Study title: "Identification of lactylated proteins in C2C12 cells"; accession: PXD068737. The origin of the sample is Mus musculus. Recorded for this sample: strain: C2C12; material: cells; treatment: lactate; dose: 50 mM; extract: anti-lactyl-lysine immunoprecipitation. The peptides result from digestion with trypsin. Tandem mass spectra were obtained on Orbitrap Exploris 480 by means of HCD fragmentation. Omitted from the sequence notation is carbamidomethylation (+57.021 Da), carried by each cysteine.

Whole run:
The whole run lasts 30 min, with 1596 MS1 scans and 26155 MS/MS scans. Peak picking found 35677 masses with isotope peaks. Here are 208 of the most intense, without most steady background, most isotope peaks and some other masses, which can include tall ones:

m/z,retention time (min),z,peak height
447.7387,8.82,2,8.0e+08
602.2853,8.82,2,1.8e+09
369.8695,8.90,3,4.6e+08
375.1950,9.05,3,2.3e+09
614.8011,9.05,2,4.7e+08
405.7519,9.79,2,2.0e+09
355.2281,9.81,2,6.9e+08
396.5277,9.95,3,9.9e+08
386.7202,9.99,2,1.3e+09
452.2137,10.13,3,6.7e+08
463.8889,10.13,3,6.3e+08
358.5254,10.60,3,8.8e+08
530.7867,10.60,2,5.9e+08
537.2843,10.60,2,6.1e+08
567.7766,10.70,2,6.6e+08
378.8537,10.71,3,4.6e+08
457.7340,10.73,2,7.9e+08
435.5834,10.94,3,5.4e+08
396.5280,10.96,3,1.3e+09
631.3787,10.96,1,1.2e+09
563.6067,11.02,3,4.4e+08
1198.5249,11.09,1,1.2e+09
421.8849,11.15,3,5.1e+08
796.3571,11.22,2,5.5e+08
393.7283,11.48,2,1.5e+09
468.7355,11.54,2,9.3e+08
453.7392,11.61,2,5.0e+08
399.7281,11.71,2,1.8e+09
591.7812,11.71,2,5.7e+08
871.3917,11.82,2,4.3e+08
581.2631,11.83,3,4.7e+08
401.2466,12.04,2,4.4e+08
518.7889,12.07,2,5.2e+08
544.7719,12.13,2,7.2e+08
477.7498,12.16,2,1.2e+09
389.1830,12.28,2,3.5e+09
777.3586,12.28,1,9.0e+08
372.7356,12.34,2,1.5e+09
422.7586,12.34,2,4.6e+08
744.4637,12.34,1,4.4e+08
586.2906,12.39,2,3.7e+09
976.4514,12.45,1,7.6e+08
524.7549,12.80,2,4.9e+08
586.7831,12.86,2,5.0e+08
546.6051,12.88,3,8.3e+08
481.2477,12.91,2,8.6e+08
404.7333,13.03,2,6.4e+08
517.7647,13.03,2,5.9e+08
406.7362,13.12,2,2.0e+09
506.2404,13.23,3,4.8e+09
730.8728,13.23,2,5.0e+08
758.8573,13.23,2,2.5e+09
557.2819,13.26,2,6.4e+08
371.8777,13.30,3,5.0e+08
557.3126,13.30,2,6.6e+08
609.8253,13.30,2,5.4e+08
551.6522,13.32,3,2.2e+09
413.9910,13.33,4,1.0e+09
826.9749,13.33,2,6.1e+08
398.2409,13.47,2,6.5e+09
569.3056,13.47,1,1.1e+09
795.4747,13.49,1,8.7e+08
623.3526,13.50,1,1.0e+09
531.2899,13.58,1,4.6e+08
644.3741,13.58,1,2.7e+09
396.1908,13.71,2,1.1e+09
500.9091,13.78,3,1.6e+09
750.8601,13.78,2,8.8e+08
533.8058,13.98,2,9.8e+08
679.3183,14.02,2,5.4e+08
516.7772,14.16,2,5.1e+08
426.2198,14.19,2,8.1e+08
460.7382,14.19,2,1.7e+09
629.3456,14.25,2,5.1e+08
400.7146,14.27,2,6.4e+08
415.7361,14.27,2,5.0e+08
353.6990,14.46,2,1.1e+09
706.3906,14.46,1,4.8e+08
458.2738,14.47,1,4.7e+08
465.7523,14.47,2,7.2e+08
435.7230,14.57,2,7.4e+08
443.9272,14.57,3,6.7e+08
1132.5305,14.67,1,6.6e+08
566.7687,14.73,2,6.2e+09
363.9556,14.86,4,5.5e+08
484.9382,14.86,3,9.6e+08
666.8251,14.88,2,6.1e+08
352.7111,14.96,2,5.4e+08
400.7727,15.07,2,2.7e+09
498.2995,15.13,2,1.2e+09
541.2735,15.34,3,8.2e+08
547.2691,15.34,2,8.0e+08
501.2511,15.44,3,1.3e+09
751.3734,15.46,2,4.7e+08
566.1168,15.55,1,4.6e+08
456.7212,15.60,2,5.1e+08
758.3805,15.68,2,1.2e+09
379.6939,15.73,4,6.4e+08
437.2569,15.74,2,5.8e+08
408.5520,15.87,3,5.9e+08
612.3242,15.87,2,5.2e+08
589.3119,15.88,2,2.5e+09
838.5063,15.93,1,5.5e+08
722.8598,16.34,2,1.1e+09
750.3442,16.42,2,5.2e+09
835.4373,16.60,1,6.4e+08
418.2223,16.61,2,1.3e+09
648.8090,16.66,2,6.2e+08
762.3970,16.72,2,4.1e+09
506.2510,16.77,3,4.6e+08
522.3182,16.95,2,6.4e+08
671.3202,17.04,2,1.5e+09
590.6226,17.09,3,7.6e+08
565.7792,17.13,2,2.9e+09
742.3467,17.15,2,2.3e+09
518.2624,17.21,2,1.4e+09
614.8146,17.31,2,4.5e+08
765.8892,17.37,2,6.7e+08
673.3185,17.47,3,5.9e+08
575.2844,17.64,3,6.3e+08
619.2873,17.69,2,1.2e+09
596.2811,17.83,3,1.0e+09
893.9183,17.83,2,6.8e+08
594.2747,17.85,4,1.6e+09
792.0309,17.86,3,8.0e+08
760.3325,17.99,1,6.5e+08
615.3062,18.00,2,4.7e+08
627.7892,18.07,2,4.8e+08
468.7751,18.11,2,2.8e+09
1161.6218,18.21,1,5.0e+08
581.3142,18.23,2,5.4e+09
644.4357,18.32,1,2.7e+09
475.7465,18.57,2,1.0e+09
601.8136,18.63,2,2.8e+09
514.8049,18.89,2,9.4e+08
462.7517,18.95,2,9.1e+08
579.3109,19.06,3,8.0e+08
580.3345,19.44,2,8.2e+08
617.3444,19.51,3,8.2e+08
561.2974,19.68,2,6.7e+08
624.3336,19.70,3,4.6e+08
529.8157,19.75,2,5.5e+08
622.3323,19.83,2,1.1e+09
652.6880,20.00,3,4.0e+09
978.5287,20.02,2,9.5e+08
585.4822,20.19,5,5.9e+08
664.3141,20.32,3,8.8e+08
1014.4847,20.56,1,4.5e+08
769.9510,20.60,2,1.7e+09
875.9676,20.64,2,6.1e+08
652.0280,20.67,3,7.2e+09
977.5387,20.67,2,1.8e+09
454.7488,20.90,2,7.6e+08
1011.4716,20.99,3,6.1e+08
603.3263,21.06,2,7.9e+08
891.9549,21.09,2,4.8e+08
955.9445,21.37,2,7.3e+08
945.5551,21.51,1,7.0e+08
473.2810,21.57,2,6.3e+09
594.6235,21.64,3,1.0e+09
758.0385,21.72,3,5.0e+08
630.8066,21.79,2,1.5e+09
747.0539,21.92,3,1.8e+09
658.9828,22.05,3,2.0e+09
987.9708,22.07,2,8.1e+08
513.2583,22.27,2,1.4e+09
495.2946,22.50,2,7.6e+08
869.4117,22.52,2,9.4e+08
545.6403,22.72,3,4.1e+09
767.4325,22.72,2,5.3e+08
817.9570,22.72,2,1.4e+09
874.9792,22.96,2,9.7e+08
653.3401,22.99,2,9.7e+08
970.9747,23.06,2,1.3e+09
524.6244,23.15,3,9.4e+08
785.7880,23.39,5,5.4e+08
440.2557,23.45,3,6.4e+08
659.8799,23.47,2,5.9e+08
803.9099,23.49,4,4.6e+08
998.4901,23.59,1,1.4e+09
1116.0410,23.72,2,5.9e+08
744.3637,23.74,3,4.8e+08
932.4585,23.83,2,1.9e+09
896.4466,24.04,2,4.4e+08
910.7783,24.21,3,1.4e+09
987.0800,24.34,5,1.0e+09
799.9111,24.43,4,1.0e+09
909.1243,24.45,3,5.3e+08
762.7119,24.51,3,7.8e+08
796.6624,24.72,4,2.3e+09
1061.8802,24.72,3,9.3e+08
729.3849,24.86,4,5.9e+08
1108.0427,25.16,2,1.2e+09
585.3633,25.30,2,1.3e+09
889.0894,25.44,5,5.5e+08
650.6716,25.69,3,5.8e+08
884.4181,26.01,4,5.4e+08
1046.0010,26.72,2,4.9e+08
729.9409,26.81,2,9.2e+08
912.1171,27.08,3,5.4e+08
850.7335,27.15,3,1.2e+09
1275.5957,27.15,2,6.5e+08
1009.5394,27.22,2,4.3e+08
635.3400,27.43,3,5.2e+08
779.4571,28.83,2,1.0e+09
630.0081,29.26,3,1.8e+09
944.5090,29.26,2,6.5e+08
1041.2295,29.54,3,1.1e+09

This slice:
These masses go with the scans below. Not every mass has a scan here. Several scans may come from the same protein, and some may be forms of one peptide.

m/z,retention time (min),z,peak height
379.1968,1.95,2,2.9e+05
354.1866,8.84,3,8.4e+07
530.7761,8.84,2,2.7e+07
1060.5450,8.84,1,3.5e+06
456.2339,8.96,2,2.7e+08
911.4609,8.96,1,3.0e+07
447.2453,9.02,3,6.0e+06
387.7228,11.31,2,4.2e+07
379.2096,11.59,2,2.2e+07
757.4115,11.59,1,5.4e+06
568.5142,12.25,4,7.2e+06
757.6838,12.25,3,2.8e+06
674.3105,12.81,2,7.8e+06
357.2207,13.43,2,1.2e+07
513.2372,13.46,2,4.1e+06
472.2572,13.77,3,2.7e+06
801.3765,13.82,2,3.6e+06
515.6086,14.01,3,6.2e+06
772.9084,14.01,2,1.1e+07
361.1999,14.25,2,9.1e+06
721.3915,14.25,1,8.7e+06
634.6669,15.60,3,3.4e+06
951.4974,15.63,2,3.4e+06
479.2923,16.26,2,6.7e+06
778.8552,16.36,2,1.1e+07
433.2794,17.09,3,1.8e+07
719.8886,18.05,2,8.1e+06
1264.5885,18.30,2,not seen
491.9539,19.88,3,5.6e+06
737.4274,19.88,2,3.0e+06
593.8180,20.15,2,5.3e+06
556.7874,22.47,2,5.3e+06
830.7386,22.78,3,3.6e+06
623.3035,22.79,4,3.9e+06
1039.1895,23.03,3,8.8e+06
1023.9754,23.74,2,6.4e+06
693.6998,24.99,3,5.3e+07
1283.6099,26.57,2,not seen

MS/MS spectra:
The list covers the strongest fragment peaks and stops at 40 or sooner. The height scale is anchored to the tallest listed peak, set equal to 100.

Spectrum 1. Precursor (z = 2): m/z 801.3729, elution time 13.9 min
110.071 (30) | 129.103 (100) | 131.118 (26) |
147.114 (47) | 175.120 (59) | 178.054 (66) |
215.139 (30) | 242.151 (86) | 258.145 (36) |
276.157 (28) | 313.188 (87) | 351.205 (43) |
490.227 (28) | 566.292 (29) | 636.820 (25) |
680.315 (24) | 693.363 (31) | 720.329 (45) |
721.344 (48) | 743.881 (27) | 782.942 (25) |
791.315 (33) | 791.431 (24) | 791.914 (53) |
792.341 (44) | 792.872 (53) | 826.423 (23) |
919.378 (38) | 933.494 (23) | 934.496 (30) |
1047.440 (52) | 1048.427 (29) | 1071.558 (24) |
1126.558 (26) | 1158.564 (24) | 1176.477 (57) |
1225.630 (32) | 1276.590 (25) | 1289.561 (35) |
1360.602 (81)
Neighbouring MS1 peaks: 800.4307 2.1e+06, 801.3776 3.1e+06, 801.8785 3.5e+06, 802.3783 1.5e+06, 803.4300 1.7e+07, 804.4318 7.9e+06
What it could be: {"IQALQ[Deamidated]QQADDAEDR": "85%", "IQALQQ[Deamidated]QADDAEDR": "15%"}
The site of the modification is ambiguous.
Protein: Tropomyosin alpha-4 chain (Tpm4, Q6IRU2)
Interpreted peaks under the best match:
175.120  y1
242.151  b2
313.188  b3
490.227  y4
791.315  y7
792.872  precursor-NH3²⁺
919.378  y8
1047.440  y9
1176.477  y10
1289.561  y11
1360.602  y12

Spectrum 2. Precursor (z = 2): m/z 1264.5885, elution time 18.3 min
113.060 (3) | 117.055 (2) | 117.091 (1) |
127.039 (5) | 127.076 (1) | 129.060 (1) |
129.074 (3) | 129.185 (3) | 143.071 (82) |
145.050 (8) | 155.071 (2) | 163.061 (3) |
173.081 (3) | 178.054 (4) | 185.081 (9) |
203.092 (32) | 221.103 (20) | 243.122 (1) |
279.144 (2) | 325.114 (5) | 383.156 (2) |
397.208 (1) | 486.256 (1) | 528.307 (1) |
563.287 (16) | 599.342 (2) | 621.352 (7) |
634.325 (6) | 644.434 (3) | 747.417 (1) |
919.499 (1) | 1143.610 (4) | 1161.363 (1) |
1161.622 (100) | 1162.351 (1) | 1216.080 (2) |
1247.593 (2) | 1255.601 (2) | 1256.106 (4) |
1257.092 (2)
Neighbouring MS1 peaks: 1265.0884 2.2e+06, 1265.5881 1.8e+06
What it could be: {"EVVAGSHELGQ[Deamidated]DYEHVTMLQER": "15%", "EVVAGSHELGQDYEHVTMLQ[Deamidated]ER": "15%", "EVVAGSHELGQDYEHVTMLQER isolated at M+1": "5%", "anything else": "65%"}
Protein: Spectrin beta chain, non-erythrocytic 1 (Sptbn1, Q62261), if the peptide is right
Interpreted peaks under the best match:
1255.601  precursor-H2O²⁺
1256.106  precursor-H2O²⁺ isotope

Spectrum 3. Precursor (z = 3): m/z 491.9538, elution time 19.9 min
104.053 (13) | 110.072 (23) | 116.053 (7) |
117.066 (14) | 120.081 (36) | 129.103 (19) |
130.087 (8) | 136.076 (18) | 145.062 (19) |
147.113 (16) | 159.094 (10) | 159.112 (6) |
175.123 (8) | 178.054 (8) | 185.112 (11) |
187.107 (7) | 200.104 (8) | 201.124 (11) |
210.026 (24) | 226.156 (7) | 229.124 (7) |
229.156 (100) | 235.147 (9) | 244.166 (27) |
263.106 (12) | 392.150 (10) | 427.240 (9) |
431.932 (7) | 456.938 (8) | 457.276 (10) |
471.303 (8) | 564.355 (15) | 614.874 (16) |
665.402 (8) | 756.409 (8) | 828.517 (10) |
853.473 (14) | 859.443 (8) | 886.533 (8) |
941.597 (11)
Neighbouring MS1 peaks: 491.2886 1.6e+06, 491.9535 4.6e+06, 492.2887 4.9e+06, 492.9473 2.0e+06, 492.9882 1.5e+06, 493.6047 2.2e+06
What it could be: {"SGTTSVIFRPLAPK": "99%"}
Protein: Synaptopodin 2-like protein (Synpo2l, Q8BWB1)
Interpreted peaks:
117.066  a2
120.081  immonium F
129.103  y1-H2O
130.087  y1-NH3
145.062  b2
147.113  y1
226.156  y2-H2O
244.166  y2
471.303  y8²⁺
564.355  y10²⁺
614.874  y11²⁺
665.402  y12²⁺
828.517  y7
941.597  y8

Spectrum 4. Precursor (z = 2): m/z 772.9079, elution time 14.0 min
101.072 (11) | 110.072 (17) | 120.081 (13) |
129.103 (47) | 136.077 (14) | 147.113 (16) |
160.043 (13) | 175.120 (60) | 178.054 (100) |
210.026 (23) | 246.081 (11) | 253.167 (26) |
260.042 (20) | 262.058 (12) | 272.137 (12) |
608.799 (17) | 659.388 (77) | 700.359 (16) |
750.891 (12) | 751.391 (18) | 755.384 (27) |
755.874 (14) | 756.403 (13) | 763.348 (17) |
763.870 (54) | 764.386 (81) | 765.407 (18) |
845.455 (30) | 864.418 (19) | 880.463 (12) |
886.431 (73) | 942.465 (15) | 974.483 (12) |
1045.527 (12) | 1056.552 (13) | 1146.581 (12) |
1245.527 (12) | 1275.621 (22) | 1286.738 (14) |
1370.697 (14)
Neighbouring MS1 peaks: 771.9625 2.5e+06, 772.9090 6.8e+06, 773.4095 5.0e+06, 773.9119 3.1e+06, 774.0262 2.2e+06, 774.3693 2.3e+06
What it could be: {"LRETAEADVASLNR": "99%"}
Protein: Tropomyosin 1, alpha (Tpm1, E9Q455)
Interpreted peaks:
175.120  y1
253.167  b2-NH3
272.137  y2-NH3
659.388  y6
700.359  b6
756.403  y7-H2O
764.386  precursor-NH3²⁺
845.455  y8
886.431  b8
974.483  y9
1045.527  y10
1056.552  b10
1146.581  y11
1275.621  y12
1370.697  b13

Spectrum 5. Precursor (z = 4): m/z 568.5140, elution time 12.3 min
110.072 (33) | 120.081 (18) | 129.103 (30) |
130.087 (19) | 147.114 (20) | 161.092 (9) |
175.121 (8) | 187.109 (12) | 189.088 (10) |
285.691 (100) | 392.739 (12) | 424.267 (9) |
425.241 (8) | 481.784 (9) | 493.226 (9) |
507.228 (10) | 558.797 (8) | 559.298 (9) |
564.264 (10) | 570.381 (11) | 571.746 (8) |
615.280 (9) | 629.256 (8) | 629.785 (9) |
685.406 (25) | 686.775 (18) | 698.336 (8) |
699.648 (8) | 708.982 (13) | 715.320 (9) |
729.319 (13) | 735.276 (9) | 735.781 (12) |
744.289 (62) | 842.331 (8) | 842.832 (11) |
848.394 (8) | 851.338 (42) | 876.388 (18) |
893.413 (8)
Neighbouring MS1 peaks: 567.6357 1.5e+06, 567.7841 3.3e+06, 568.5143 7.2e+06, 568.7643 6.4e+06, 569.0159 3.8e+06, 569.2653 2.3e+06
What it could be: {"EREAENFHEDDDVDVRPAK": "99%"}
Protein: Nexilin (Nexn, Q7TPW1)
Interpreted peaks:
110.072  immonium H
120.081  immonium F
129.103  y1-H2O
130.087  y1-NH3
147.114  y1
285.691  y5²⁺
392.739  y7²⁺
424.267  int. VRPA
507.228  b8²⁺
564.264  precursor-NH3⁴⁺
571.746  b9²⁺
615.280  b5
685.406  y6
686.775  b11²⁺
698.336  y12²⁺
708.982  b18³⁺
729.319  b6
735.781  b12-NH3²⁺
744.289  b12²⁺
842.331  b14-H2O²⁺
842.832  b14-NH3²⁺
848.394  a7
851.338  b14²⁺
876.388  b7
893.413  y15²⁺

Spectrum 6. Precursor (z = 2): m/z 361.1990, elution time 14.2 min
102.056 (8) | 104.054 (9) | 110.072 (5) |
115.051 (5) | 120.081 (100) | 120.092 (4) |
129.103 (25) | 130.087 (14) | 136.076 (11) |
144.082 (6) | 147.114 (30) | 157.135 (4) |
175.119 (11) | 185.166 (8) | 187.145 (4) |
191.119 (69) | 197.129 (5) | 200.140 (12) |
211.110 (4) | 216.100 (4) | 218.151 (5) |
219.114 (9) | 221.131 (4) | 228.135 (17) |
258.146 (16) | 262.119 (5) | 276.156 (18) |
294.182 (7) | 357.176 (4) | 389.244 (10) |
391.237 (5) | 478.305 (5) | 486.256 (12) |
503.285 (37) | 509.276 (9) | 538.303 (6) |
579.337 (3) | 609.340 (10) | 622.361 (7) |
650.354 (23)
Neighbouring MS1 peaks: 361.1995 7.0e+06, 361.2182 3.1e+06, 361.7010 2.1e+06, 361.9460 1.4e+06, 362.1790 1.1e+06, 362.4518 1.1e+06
What it could be: {"GGELFAK": "99%"}
Protein: Synaptopodin 2-like protein (Synpo2l, Q8BWB1)
Interpreted peaks:
102.056  immonium E
115.051  b2
120.081  immonium F
129.103  y1-H2O
130.087  y1-NH3
147.114  y1
200.140  y2-H2O
216.100  a3
218.151  y2
357.176  b4
478.305  y4

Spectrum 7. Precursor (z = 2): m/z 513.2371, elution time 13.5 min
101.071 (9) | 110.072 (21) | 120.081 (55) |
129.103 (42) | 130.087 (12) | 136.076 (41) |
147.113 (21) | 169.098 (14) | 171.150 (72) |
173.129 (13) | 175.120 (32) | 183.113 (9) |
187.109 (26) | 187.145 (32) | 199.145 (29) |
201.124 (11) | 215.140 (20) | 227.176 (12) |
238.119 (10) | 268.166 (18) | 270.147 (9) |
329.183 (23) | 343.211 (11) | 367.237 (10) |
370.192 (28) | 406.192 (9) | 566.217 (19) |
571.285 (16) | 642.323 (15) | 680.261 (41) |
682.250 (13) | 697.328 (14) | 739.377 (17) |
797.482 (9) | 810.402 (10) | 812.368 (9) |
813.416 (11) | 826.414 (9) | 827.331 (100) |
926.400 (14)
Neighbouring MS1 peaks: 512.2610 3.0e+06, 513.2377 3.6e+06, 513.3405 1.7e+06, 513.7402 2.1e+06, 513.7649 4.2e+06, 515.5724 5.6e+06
What it could be: {"VVFNCACR": "99%"}
Protein: Signal-induced proliferation-associated protein 1 (Sipa1, P46062)
Interpreted peaks:
120.081  immonium F
171.150  a2
175.120  y1
199.145  b2
406.192  y3
566.217  y4
680.261  y5
827.331  y6
926.400  y7

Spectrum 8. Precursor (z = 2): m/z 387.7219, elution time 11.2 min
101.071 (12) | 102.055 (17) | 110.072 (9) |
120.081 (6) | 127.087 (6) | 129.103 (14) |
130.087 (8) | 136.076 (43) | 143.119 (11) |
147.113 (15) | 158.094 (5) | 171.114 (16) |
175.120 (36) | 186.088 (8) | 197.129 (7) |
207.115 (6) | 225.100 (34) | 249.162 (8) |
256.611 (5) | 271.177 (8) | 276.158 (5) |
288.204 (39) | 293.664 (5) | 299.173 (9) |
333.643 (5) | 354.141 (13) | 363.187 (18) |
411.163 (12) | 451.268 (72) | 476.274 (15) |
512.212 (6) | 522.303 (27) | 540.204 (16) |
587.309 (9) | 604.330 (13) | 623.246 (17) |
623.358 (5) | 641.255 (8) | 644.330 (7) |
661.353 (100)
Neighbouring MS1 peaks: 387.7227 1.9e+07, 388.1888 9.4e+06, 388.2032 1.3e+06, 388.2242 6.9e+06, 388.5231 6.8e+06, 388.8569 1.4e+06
What it could be: {"IGQLSEK": "99%"}
Protein: Nexilin (Nexn, Q7TPW1) (or a close relative)
Interpreted peaks:
101.071  immonium Q
102.055  immonium E
129.103  y1-H2O
130.087  y1-NH3
143.119  a2
147.113  y1
171.114  b2
271.177  a3
276.158  y2
293.664  y5-H2O²⁺
299.173  b3
363.187  y3
476.274  y4
587.309  y5-NH3
604.330  y5
644.330  y6-NH3
661.353  y6

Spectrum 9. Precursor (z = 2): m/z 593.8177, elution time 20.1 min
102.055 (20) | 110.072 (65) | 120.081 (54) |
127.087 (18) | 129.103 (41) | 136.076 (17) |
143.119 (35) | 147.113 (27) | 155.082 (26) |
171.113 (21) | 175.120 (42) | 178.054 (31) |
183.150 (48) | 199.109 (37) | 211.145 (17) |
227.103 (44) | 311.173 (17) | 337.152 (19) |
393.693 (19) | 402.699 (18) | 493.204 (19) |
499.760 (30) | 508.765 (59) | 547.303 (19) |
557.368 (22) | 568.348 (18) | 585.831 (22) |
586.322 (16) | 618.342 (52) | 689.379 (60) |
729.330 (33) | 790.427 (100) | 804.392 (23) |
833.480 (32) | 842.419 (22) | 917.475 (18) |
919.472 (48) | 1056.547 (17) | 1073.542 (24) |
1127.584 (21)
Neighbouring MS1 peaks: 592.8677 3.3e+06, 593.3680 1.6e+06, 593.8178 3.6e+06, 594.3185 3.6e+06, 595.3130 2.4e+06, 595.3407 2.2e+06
What it could be: {"LGPETAAQMLR": "99%"}
Protein: Signal-induced proliferation-associated protein 1 (Sipa1, P46062)
Interpreted peaks:
102.055  immonium E
143.119  a2
171.113  b2
175.120  y1
499.760  y9-H2O²⁺
508.765  y9²⁺
547.303  y4
618.342  y5
689.379  y6
790.427  y7
919.472  y8
1073.542  y10

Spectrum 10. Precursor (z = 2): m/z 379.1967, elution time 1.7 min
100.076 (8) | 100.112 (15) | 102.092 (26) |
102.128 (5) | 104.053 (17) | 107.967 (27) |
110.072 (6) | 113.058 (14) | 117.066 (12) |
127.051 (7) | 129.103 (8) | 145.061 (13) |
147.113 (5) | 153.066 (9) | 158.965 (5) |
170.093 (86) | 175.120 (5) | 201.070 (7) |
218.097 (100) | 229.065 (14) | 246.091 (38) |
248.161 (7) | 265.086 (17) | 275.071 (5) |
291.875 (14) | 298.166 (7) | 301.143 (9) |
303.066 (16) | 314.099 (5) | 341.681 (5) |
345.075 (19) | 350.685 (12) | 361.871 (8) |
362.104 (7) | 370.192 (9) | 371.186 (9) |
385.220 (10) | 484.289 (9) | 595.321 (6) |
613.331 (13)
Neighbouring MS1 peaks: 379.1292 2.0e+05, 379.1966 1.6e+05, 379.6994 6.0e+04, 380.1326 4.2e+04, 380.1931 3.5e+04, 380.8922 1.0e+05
What it could be: {"GSEVHTK": "99%"}
Protein: Desmin (Des, P31001)
Interpreted peaks:
110.072  immonium H
117.066  a2
127.051  b2-H2O
129.103  y1-H2O
145.061  b2
147.113  y1
248.161  y2
298.166  y5-H2O²⁺
341.681  y6-H2O²⁺
350.685  y6²⁺
370.192  precursor-H2O²⁺
385.220  y3
484.289  y4
595.321  y5-H2O
613.331  y5

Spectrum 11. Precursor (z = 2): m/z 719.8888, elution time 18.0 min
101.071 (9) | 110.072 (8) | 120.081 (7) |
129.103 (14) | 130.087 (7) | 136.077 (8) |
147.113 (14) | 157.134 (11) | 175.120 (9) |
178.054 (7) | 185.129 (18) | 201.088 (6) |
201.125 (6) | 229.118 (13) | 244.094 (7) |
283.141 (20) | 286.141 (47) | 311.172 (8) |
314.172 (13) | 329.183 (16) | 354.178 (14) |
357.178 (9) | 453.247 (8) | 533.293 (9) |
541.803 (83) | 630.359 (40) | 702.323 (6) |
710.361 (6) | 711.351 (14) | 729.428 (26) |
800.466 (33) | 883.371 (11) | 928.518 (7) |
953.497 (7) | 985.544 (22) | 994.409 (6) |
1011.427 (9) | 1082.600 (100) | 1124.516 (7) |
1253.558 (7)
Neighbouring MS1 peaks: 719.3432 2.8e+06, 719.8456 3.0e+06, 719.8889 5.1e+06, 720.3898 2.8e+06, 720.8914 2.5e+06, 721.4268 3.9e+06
What it could be: {"LDGAPGQAVGEVVAR": "99%"}
Protein: Signal-induced proliferation-associated protein 1 (Sipa1, P46062)
Interpreted peaks:
101.071  immonium Q
175.120  y1
201.125  a2
229.118  b2
244.094  int. DGA
283.141  int. PGQ
286.141  b3
329.183  a4
354.178  int. APGQ
357.178  b4
453.247  int. PGQAV
533.293  y11-NH3²⁺
541.803  y11²⁺
630.359  y6
729.428  y7
800.466  y8
928.518  y9
985.544  y10
1082.600  y11

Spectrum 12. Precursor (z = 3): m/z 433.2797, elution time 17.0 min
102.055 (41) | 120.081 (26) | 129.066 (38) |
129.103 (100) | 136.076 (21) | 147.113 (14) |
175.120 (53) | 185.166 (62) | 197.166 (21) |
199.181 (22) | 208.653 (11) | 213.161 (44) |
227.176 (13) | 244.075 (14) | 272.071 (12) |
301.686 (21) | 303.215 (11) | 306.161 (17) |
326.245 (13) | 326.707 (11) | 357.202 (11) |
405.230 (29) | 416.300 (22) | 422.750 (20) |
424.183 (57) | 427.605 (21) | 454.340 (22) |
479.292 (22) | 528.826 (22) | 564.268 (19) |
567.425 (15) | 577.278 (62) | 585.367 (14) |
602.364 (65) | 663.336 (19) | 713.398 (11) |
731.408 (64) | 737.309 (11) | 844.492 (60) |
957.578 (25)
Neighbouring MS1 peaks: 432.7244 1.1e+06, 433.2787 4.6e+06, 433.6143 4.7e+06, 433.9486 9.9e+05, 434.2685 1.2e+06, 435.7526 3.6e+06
What it could be: {"KLVILEGELKR": "99%"}
Protein: Tropomyosin alpha-4 chain (Tpm4, Q6IRU2)
Interpreted peaks:
102.055  immonium E
175.120  y1
185.166  int. LV-CO
199.181  int. IL-CO
208.653  y3²⁺
213.161  int. LV
227.176  int. IL
301.686  y5²⁺
303.215  y2
326.245  int. LVI
357.202  y6-H2O²⁺
416.300  y3
422.750  y7²⁺
427.605  precursor-NH3³⁺
454.340  b4
479.292  y8²⁺
528.826  y9²⁺
567.425  b5
585.367  y10²⁺
602.364  y5
713.398  y6-H2O
731.408  y6
844.492  y7
957.578  y8

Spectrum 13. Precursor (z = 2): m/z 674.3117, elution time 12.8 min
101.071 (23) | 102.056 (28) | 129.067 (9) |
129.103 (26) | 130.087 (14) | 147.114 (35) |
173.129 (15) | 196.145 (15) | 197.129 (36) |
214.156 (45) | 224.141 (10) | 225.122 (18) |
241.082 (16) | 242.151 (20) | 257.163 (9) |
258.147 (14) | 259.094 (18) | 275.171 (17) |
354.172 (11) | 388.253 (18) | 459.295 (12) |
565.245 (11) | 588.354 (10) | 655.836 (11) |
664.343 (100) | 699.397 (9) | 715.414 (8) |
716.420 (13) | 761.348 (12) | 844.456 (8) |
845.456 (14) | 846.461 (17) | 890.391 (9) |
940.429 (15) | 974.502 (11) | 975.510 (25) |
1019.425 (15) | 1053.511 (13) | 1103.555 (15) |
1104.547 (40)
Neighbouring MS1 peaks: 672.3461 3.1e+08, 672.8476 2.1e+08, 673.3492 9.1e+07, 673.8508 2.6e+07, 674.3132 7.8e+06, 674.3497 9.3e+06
What it could be: {"SLQEQ[Deamidated]ADAAEER": "50%", "GGEEEEEERRK": "20%", "anything else": "30%"}
Different peptides fit this precursor.
Protein: Tropomyosin 1, alpha (Tpm1, E9Q455), if the peptide is right
Interpreted peaks under the best match:
101.071  immonium Q
102.056  immonium E
173.129  a2
565.245  y10-H2O²⁺
761.348  y7
890.391  y8
1019.425  y9

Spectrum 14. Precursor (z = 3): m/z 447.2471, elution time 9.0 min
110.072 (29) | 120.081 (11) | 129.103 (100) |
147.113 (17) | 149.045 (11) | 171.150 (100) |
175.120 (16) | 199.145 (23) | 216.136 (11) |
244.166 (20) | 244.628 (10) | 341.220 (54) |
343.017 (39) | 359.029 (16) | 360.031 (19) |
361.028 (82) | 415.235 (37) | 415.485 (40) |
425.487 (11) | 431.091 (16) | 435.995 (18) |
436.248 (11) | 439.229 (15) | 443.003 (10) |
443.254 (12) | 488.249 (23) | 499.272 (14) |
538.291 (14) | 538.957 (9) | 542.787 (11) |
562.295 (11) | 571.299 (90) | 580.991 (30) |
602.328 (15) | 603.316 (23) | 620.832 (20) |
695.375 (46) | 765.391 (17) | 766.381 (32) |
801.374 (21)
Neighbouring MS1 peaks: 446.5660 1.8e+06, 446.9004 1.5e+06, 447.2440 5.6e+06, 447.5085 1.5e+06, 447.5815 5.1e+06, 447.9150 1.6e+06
What it could be: {"VVGSSSKPQEPPK": "99%"}
Protein: DNA repair protein XRCC1 (Xrcc1, Q60596)
Interpreted peaks:
129.103  y1-H2O
147.113  y1
171.150  a2
199.145  b2
244.166  y2
341.220  y3
499.272  y9²⁺
542.787  y10²⁺
562.295  y11-H2O²⁺
571.299  y11²⁺
620.832  y12²⁺
695.375  y6

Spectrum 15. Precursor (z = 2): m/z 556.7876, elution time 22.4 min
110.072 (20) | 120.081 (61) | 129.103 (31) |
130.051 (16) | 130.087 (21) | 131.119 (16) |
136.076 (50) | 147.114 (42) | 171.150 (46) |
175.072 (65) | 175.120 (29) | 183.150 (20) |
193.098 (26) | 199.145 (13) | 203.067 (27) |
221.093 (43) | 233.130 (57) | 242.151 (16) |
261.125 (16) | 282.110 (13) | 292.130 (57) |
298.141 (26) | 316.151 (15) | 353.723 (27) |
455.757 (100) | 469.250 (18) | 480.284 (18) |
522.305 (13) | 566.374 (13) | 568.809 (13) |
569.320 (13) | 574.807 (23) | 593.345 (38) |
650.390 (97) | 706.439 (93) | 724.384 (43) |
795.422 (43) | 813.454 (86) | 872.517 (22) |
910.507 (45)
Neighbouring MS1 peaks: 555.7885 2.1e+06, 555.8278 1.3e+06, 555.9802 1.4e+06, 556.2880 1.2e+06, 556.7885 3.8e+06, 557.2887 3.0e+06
What it could be: {"DSPYGLSFVK": "99%"}
Protein: DNA repair protein XRCC1 (Xrcc1, Q60596)
Interpreted peaks:
120.081  immonium F
129.103  y1-H2O
130.087  y1-NH3
136.076  immonium Y
147.114  y1
175.072  a2
193.098  int. YG-CO
203.067  b2
221.093  int. YG
233.130  int. PY-CO
261.125  int. PY
282.110  b3-H2O
455.757  y8²⁺
480.284  y4
650.390  y6
813.454  y7
910.507  y8

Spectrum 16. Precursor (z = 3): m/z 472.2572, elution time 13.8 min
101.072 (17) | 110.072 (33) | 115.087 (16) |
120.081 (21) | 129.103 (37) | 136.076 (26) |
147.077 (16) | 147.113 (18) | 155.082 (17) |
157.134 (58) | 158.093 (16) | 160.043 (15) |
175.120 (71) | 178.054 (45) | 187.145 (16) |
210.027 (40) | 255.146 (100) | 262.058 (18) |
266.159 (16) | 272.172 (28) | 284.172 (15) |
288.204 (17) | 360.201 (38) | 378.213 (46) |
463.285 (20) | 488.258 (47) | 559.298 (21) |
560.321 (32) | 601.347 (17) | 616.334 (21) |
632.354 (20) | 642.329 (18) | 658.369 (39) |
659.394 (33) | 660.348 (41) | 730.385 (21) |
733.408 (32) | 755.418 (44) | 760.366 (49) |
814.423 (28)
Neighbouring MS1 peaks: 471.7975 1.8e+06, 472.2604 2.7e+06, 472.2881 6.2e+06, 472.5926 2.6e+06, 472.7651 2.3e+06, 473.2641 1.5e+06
What it could be: {"SARPFTPGLQGQR": "99%"}
Protein: Synaptopodin 2-like protein (Synpo2l, Q8BWB1)
Interpreted peaks:
101.072  immonium Q
120.081  immonium F
158.093  b3²⁺
175.120  y1
360.201  y3
378.213  y7²⁺
488.258  y4
559.298  b5
601.347  y5
632.354  a6
658.369  y6
660.348  b6
755.418  y7
814.423  b8

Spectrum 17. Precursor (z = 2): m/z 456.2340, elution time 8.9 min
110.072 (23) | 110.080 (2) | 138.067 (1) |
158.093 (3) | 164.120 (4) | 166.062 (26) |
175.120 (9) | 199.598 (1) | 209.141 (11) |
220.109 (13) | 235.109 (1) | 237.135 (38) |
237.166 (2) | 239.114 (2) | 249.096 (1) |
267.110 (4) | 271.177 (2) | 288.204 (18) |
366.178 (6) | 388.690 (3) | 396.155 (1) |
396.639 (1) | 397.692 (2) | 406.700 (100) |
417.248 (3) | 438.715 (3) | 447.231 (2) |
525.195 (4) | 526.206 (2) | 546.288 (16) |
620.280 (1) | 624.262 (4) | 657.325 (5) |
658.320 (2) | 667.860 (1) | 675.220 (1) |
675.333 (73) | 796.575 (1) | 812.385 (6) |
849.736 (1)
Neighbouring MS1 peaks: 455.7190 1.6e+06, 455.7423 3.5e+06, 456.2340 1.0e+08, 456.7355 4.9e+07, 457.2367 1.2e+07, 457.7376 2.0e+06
What it could be: {"VHEEEIR": "99%"}
Protein: Desmin (Des, P31001)
Interpreted peaks:
110.072  immonium H
158.093  y1-NH3
175.120  y1
209.141  a2
237.135  b2
239.114  int. HE-CO
267.110  int. HE
271.177  y2-NH3
288.204  y2
366.178  b3
396.155  int. HEE
397.692  y6-H2O²⁺
406.700  y6²⁺
417.248  y3
447.231  precursor-H2O²⁺
525.195  int. HEEE
546.288  y4
624.262  b5
657.325  y5-H2O
675.333  y5
812.385  y6

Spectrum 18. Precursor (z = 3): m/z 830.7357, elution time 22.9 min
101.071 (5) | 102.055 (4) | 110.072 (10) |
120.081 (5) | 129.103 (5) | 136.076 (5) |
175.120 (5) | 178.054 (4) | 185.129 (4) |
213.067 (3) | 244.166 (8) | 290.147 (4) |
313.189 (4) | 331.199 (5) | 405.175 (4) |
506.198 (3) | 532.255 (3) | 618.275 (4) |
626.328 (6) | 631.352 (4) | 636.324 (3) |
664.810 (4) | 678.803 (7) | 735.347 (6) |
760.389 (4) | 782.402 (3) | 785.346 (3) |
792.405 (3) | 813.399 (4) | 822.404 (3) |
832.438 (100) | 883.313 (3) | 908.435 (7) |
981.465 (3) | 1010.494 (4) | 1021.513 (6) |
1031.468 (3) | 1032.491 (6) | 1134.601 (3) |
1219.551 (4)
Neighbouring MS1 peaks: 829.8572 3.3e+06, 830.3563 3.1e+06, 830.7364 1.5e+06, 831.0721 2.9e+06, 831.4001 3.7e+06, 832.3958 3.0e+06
What it could be: {"YRPDWTPDSTHLICAFANTPK": "90%"}
Protein: DNA repair protein XRCC1 (Xrcc1, Q60596)
Interpreted peaks:
110.072  immonium H
120.081  immonium F
129.103  y1-H2O
136.076  immonium Y
244.166  y2
532.255  b4
636.324  y11²⁺
678.803  b11²⁺
735.347  b12²⁺
908.435  y8
1021.513  y9
1031.468  b8
1134.601  y10
1219.551  b10

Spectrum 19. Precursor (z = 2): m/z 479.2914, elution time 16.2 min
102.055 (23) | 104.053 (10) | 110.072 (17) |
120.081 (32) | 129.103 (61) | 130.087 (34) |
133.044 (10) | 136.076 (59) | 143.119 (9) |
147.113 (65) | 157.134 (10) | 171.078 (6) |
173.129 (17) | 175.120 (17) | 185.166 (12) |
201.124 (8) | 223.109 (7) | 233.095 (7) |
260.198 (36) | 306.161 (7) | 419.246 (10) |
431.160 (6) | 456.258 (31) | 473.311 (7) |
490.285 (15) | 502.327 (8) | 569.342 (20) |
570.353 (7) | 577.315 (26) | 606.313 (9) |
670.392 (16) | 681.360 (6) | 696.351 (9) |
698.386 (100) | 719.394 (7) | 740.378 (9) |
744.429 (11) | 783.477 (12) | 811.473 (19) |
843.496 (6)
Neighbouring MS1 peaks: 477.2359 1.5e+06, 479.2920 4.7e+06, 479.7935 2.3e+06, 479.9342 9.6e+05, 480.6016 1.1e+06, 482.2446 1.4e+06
What it could be: {"RAIDLEIK": "95%"}
Protein: Nexilin (Nexn, Q7TPW1)
Interpreted peaks:
102.055  immonium E
129.103  y1-H2O
130.087  y1-NH3
147.113  y1
260.198  y2
456.258  b4
502.327  y4
569.342  b5
670.392  a6
681.360  b6-NH3
698.386  b6
783.477  a7
811.473  b7

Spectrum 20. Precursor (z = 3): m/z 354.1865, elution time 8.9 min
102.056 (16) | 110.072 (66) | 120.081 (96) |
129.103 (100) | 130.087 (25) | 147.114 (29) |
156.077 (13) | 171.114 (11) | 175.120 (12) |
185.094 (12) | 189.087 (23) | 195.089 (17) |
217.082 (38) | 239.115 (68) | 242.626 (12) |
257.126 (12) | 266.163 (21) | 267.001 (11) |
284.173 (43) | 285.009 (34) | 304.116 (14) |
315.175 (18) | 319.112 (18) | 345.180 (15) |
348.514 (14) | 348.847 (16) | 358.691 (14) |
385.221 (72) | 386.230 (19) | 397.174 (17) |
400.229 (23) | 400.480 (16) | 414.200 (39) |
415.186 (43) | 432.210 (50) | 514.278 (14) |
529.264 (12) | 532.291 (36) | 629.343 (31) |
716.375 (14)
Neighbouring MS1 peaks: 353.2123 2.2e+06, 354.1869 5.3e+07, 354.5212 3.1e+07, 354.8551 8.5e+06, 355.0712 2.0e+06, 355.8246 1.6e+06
What it could be: {"KSESPFTHK": "99%"}
Protein: Nexilin (Nexn, Q7TPW1)
Interpreted peaks:
102.056  immonium E
110.072  immonium H
120.081  immonium F
129.103  y1-H2O
130.087  y1-NH3
147.114  y1
185.094  int. SP
189.087  int. SE-CO
217.082  int. SE
239.115  int. TH
266.163  y2-H2O
284.173  y2
304.116  int. SES
315.175  y5²⁺
345.180  b3
348.514  precursor-NH3³⁺
348.847  precursor-NH3³⁺ isotope
358.691  y6²⁺
385.221  y3
414.200  b4-H2O
415.186  b4-NH3
432.210  b4
514.278  y4-H2O
529.264  b5
532.291  y4
629.343  y5
716.375  y6

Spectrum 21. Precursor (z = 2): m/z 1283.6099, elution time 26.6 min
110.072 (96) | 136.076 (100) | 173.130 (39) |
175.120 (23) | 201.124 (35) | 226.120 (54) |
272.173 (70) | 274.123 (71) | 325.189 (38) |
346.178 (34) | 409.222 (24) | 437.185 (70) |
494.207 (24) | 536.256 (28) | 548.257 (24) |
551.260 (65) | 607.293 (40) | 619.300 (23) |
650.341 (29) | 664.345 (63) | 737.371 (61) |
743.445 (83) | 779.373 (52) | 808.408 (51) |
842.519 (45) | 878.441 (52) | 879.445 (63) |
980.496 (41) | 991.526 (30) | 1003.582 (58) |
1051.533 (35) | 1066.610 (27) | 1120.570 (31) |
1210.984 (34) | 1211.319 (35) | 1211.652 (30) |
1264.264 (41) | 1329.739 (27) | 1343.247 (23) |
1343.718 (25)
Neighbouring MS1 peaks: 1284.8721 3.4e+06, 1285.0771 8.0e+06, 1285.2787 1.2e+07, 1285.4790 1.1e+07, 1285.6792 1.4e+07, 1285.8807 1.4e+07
What it could be: {"LCYVALDFEKEM[Oxidation]ATAASSSSLEK": "40%", "anything else": "60%"}
Interpreted peaks:
136.076  immonium Y
274.123  b2
437.185  b3
494.207  int. CYVA
536.256  b4
607.293  b5
650.341  y6
737.371  y7
808.408  y8
879.445  y9
980.496  y10
1051.533  y11

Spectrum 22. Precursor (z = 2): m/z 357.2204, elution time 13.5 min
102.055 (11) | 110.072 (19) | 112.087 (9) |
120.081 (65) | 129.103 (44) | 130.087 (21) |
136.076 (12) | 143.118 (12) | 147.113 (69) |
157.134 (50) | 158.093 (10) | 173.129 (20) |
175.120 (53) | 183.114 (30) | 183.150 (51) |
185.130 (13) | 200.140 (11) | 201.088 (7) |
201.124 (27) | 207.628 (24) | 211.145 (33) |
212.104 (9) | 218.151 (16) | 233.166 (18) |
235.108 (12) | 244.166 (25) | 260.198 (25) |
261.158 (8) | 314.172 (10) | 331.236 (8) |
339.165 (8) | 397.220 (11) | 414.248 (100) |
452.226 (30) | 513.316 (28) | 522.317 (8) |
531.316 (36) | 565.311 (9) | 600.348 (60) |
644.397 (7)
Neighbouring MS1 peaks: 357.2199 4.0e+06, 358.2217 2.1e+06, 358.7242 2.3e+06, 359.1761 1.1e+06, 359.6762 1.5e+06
What it could be: {"ISVPAAR": "95%"}
Protein: Synaptopodin 2-like protein (Synpo2l, Q8BWB1)
Interpreted peaks:
112.087  immonium R-NH3
158.093  y1-NH3
173.129  a2
175.120  y1
183.114  b2-H2O
201.124  b2
207.628  y4²⁺
397.220  y4-NH3
414.248  y4
513.316  y5
600.348  y6

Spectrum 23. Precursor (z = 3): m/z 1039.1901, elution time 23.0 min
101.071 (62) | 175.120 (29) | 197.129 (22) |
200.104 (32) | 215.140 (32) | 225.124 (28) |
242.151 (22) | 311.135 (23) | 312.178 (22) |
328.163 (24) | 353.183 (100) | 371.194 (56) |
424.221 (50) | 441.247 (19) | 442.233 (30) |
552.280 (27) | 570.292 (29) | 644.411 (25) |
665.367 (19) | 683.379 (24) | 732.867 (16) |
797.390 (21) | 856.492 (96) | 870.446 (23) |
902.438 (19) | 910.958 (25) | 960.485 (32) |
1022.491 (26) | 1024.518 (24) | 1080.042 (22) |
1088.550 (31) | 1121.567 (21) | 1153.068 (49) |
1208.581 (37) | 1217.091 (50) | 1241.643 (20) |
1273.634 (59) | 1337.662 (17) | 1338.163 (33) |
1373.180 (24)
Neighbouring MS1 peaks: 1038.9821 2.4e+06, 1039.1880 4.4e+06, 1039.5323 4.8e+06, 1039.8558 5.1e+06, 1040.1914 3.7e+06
What it could be: {"ELQAQLQEQQVQVEMDM[Oxidation]SKPDLTAALR": "50%", "ELQAQLQEQQVQVEM[Oxidation]DMSKPDLTAALR": "45%"}
The site of the modification is ambiguous.
Protein: Desmin (Des, P31001)
Interpreted peaks under the best match:
101.071  immonium Q
175.120  y1
200.104  int. QA
215.140  a2
225.124  b2-H2O
242.151  int. LQ
328.163  int. QAQ
353.183  b3-H2O
371.194  b3
424.221  b4-H2O
441.247  int. LQAQ
442.233  b4
552.280  b5-H2O
570.292  b5
644.411  y6
665.367  b6-H2O
683.379  b6
732.867  y13²⁺
797.390  y14²⁺
856.492  y8
902.438  y16-NH3²⁺
910.958  y16²⁺
960.485  y17²⁺
1024.518  y18²⁺
1080.042  y19-NH3²⁺
1088.550  y19²⁺
1153.068  y20²⁺
1208.581  y21-NH3²⁺
1217.091  y21²⁺
1241.643  y22-CH4SO²⁺
1273.634  y22²⁺
1337.662  y23²⁺
1338.163  y23²⁺ isotope
1373.180  y24²⁺

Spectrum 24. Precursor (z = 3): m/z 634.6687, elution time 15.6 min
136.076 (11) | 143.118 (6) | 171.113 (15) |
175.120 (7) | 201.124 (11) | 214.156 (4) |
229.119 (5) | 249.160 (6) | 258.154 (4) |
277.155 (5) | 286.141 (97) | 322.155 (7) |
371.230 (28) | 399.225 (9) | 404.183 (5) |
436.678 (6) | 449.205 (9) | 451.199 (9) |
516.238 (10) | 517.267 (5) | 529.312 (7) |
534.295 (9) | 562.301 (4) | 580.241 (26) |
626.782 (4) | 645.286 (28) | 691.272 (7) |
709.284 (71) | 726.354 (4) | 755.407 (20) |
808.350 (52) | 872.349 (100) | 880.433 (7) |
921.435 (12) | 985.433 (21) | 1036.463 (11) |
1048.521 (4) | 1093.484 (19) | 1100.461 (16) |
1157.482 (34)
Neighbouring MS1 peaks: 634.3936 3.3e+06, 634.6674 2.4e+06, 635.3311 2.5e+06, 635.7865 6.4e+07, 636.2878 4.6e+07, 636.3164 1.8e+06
What it could be: {"NSARPEAPGPAVPEPASVR": "90%"}
Protein: Synaptopodin 2-like protein (Synpo2l, Q8BWB1)
Interpreted peaks:
175.120  y1
529.312  y5
726.354  b7
755.407  y7
880.433  b9
1048.521  b11

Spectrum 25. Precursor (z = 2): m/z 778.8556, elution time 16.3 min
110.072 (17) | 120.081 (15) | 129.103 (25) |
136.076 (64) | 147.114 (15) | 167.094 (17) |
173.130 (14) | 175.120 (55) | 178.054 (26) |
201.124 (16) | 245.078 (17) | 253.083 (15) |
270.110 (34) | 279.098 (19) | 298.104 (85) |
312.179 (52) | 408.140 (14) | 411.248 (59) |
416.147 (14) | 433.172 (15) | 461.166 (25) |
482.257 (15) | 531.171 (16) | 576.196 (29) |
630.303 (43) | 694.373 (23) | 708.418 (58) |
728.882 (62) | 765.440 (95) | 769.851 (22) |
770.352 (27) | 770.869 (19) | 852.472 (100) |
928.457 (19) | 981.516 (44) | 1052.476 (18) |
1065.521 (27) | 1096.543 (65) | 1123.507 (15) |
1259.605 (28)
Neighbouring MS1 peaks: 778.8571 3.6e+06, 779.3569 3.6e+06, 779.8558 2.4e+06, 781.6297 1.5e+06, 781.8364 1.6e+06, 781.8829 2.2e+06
What it could be: no peptide assigned

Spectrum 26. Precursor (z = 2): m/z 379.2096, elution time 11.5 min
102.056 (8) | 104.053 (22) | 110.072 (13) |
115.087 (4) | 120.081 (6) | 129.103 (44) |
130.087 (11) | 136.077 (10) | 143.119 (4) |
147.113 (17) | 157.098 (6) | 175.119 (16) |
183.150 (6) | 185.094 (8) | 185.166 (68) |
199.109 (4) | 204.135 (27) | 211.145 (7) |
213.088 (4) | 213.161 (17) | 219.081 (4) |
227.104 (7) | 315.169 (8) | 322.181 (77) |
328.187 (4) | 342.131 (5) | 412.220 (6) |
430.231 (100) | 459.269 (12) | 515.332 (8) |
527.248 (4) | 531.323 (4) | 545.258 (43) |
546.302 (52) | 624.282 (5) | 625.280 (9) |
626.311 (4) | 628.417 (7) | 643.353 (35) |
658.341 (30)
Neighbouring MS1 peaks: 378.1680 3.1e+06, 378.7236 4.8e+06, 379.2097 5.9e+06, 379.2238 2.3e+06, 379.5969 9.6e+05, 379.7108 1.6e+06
What it could be: {"VLDPEGK": "99%"}
Protein: Myosin regulatory light chain 11 (Myl11, P97457) (or a close relative)
Interpreted peaks:
102.056  immonium E
129.103  y1-H2O
130.087  y1-NH3
147.113  y1
185.094  int. DP-CO
185.166  a2
199.109  int. PE-CO
204.135  y2
213.088  int. DP
213.161  b2
227.104  int. PE
315.169  y3-H2O
328.187  b3
342.131  int. DPE
412.220  y4-H2O
430.231  y4
527.248  y5-H2O
545.258  y5
658.341  y6

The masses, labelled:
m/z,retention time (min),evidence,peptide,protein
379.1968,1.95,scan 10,GSEVHTK,Des
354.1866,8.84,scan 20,KSESPFTHK,Nexn
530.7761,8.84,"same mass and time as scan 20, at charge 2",KSESPFTHK,Nexn
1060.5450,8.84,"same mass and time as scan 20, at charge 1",KSESPFTHK,Nexn
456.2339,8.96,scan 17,VHEEEIR,Des
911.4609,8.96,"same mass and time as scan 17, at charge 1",VHEEEIR,Des
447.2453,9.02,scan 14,VVGSSSKPQEPPK,Xrcc1
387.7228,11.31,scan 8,IGQLSEK,Nexn (or a close relative)
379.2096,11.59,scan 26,VLDPEGK,Myl11 (or a close relative)
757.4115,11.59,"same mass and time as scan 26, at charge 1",VLDPEGK,Myl11 (or a close relative)
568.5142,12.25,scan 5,EREAENFHEDDDVDVRPAK,Nexn
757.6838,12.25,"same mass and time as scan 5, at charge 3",EREAENFHEDDDVDVRPAK,Nexn
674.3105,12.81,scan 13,SLQEQ[Deamidated]ADAAEER (uncertain),"Tpm1, if the peptide is right"
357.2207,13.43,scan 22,ISVPAAR,Synpo2l
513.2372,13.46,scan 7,VVFNCACR,Sipa1
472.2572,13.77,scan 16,SARPFTPGLQGQR,Synpo2l
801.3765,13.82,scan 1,IQALQ[Deamidated]QQADDAEDR (site uncertain),Tpm4
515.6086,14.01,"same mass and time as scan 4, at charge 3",LRETAEADVASLNR,Tpm1
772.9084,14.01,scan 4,LRETAEADVASLNR,Tpm1
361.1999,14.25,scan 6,GGELFAK,Synpo2l
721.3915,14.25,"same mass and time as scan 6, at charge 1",GGELFAK,Synpo2l
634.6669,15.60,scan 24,NSARPEAPGPAVPEPASVR,Synpo2l
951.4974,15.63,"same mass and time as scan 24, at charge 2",NSARPEAPGPAVPEPASVR,Synpo2l
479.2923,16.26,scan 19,RAIDLEIK,Nexn
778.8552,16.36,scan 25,no label,-
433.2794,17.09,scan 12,KLVILEGELKR,Tpm4
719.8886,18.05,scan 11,LDGAPGQAVGEVVAR,Sipa1
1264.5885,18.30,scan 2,EVVAGSHELGQ[Deamidated]DYEHVTMLQER (only a guess),"Sptbn1, if the peptide is right"
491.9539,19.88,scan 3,SGTTSVIFRPLAPK,Synpo2l
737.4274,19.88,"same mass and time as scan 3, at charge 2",SGTTSVIFRPLAPK,Synpo2l
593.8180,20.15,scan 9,LGPETAAQMLR,Sipa1
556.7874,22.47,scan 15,DSPYGLSFVK,Xrcc1
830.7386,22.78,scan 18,YRPDWTPDSTHLICAFANTPK,Xrcc1
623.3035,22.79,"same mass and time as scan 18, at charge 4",YRPDWTPDSTHLICAFANTPK,Xrcc1
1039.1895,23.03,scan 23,ELQAQLQEQQVQVEMDM[Oxidation]SKPDLTAALR (site uncertain),Des
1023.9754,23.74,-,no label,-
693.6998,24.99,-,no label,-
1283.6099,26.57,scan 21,LCYVALDFEKEM[Oxidation]ATAASSSSLEK (only a guess),-

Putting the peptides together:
- Scans 1 and 12: 2 peptides of Tropomyosin alpha-4 chain (Tpm4, Q6IRU2). These scans cover residues 14-27 and 132-142 of its 248 residues.
- Scans 3, 6, 16, 22 and 24: 5 peptides of Synaptopodin 2-like protein (Synpo2l, Q8BWB1). These scans cover residues 464-490, 589-607, 611-617 and 755-761 of its 975 residues.
- Scans 5, 8, 19 and 20: 4 peptides of Nexilin (Nexn, Q7TPW1). These scans cover residues 386-392 and 406-441 of its 607 residues. 1 of the peptides could also come from a close relative.
- Scans 7, 9 and 11: 3 peptides of Signal-induced proliferation-associated protein 1 (Sipa1, P46062). These scans cover residues 623-630, 656-670 and 734-744 of its 1037 residues.
- Scans 10, 17 and 23: 3 peptides of Desmin (Des, P31001). These scans cover residues 241-274 and 436-442 of its 469 residues.
- Scans 14, 15 and 18: 3 peptides of DNA repair protein XRCC1 (Xrcc1, Q60596). These scans cover residues 141-150, 233-245 and 349-369 of its 631 residues.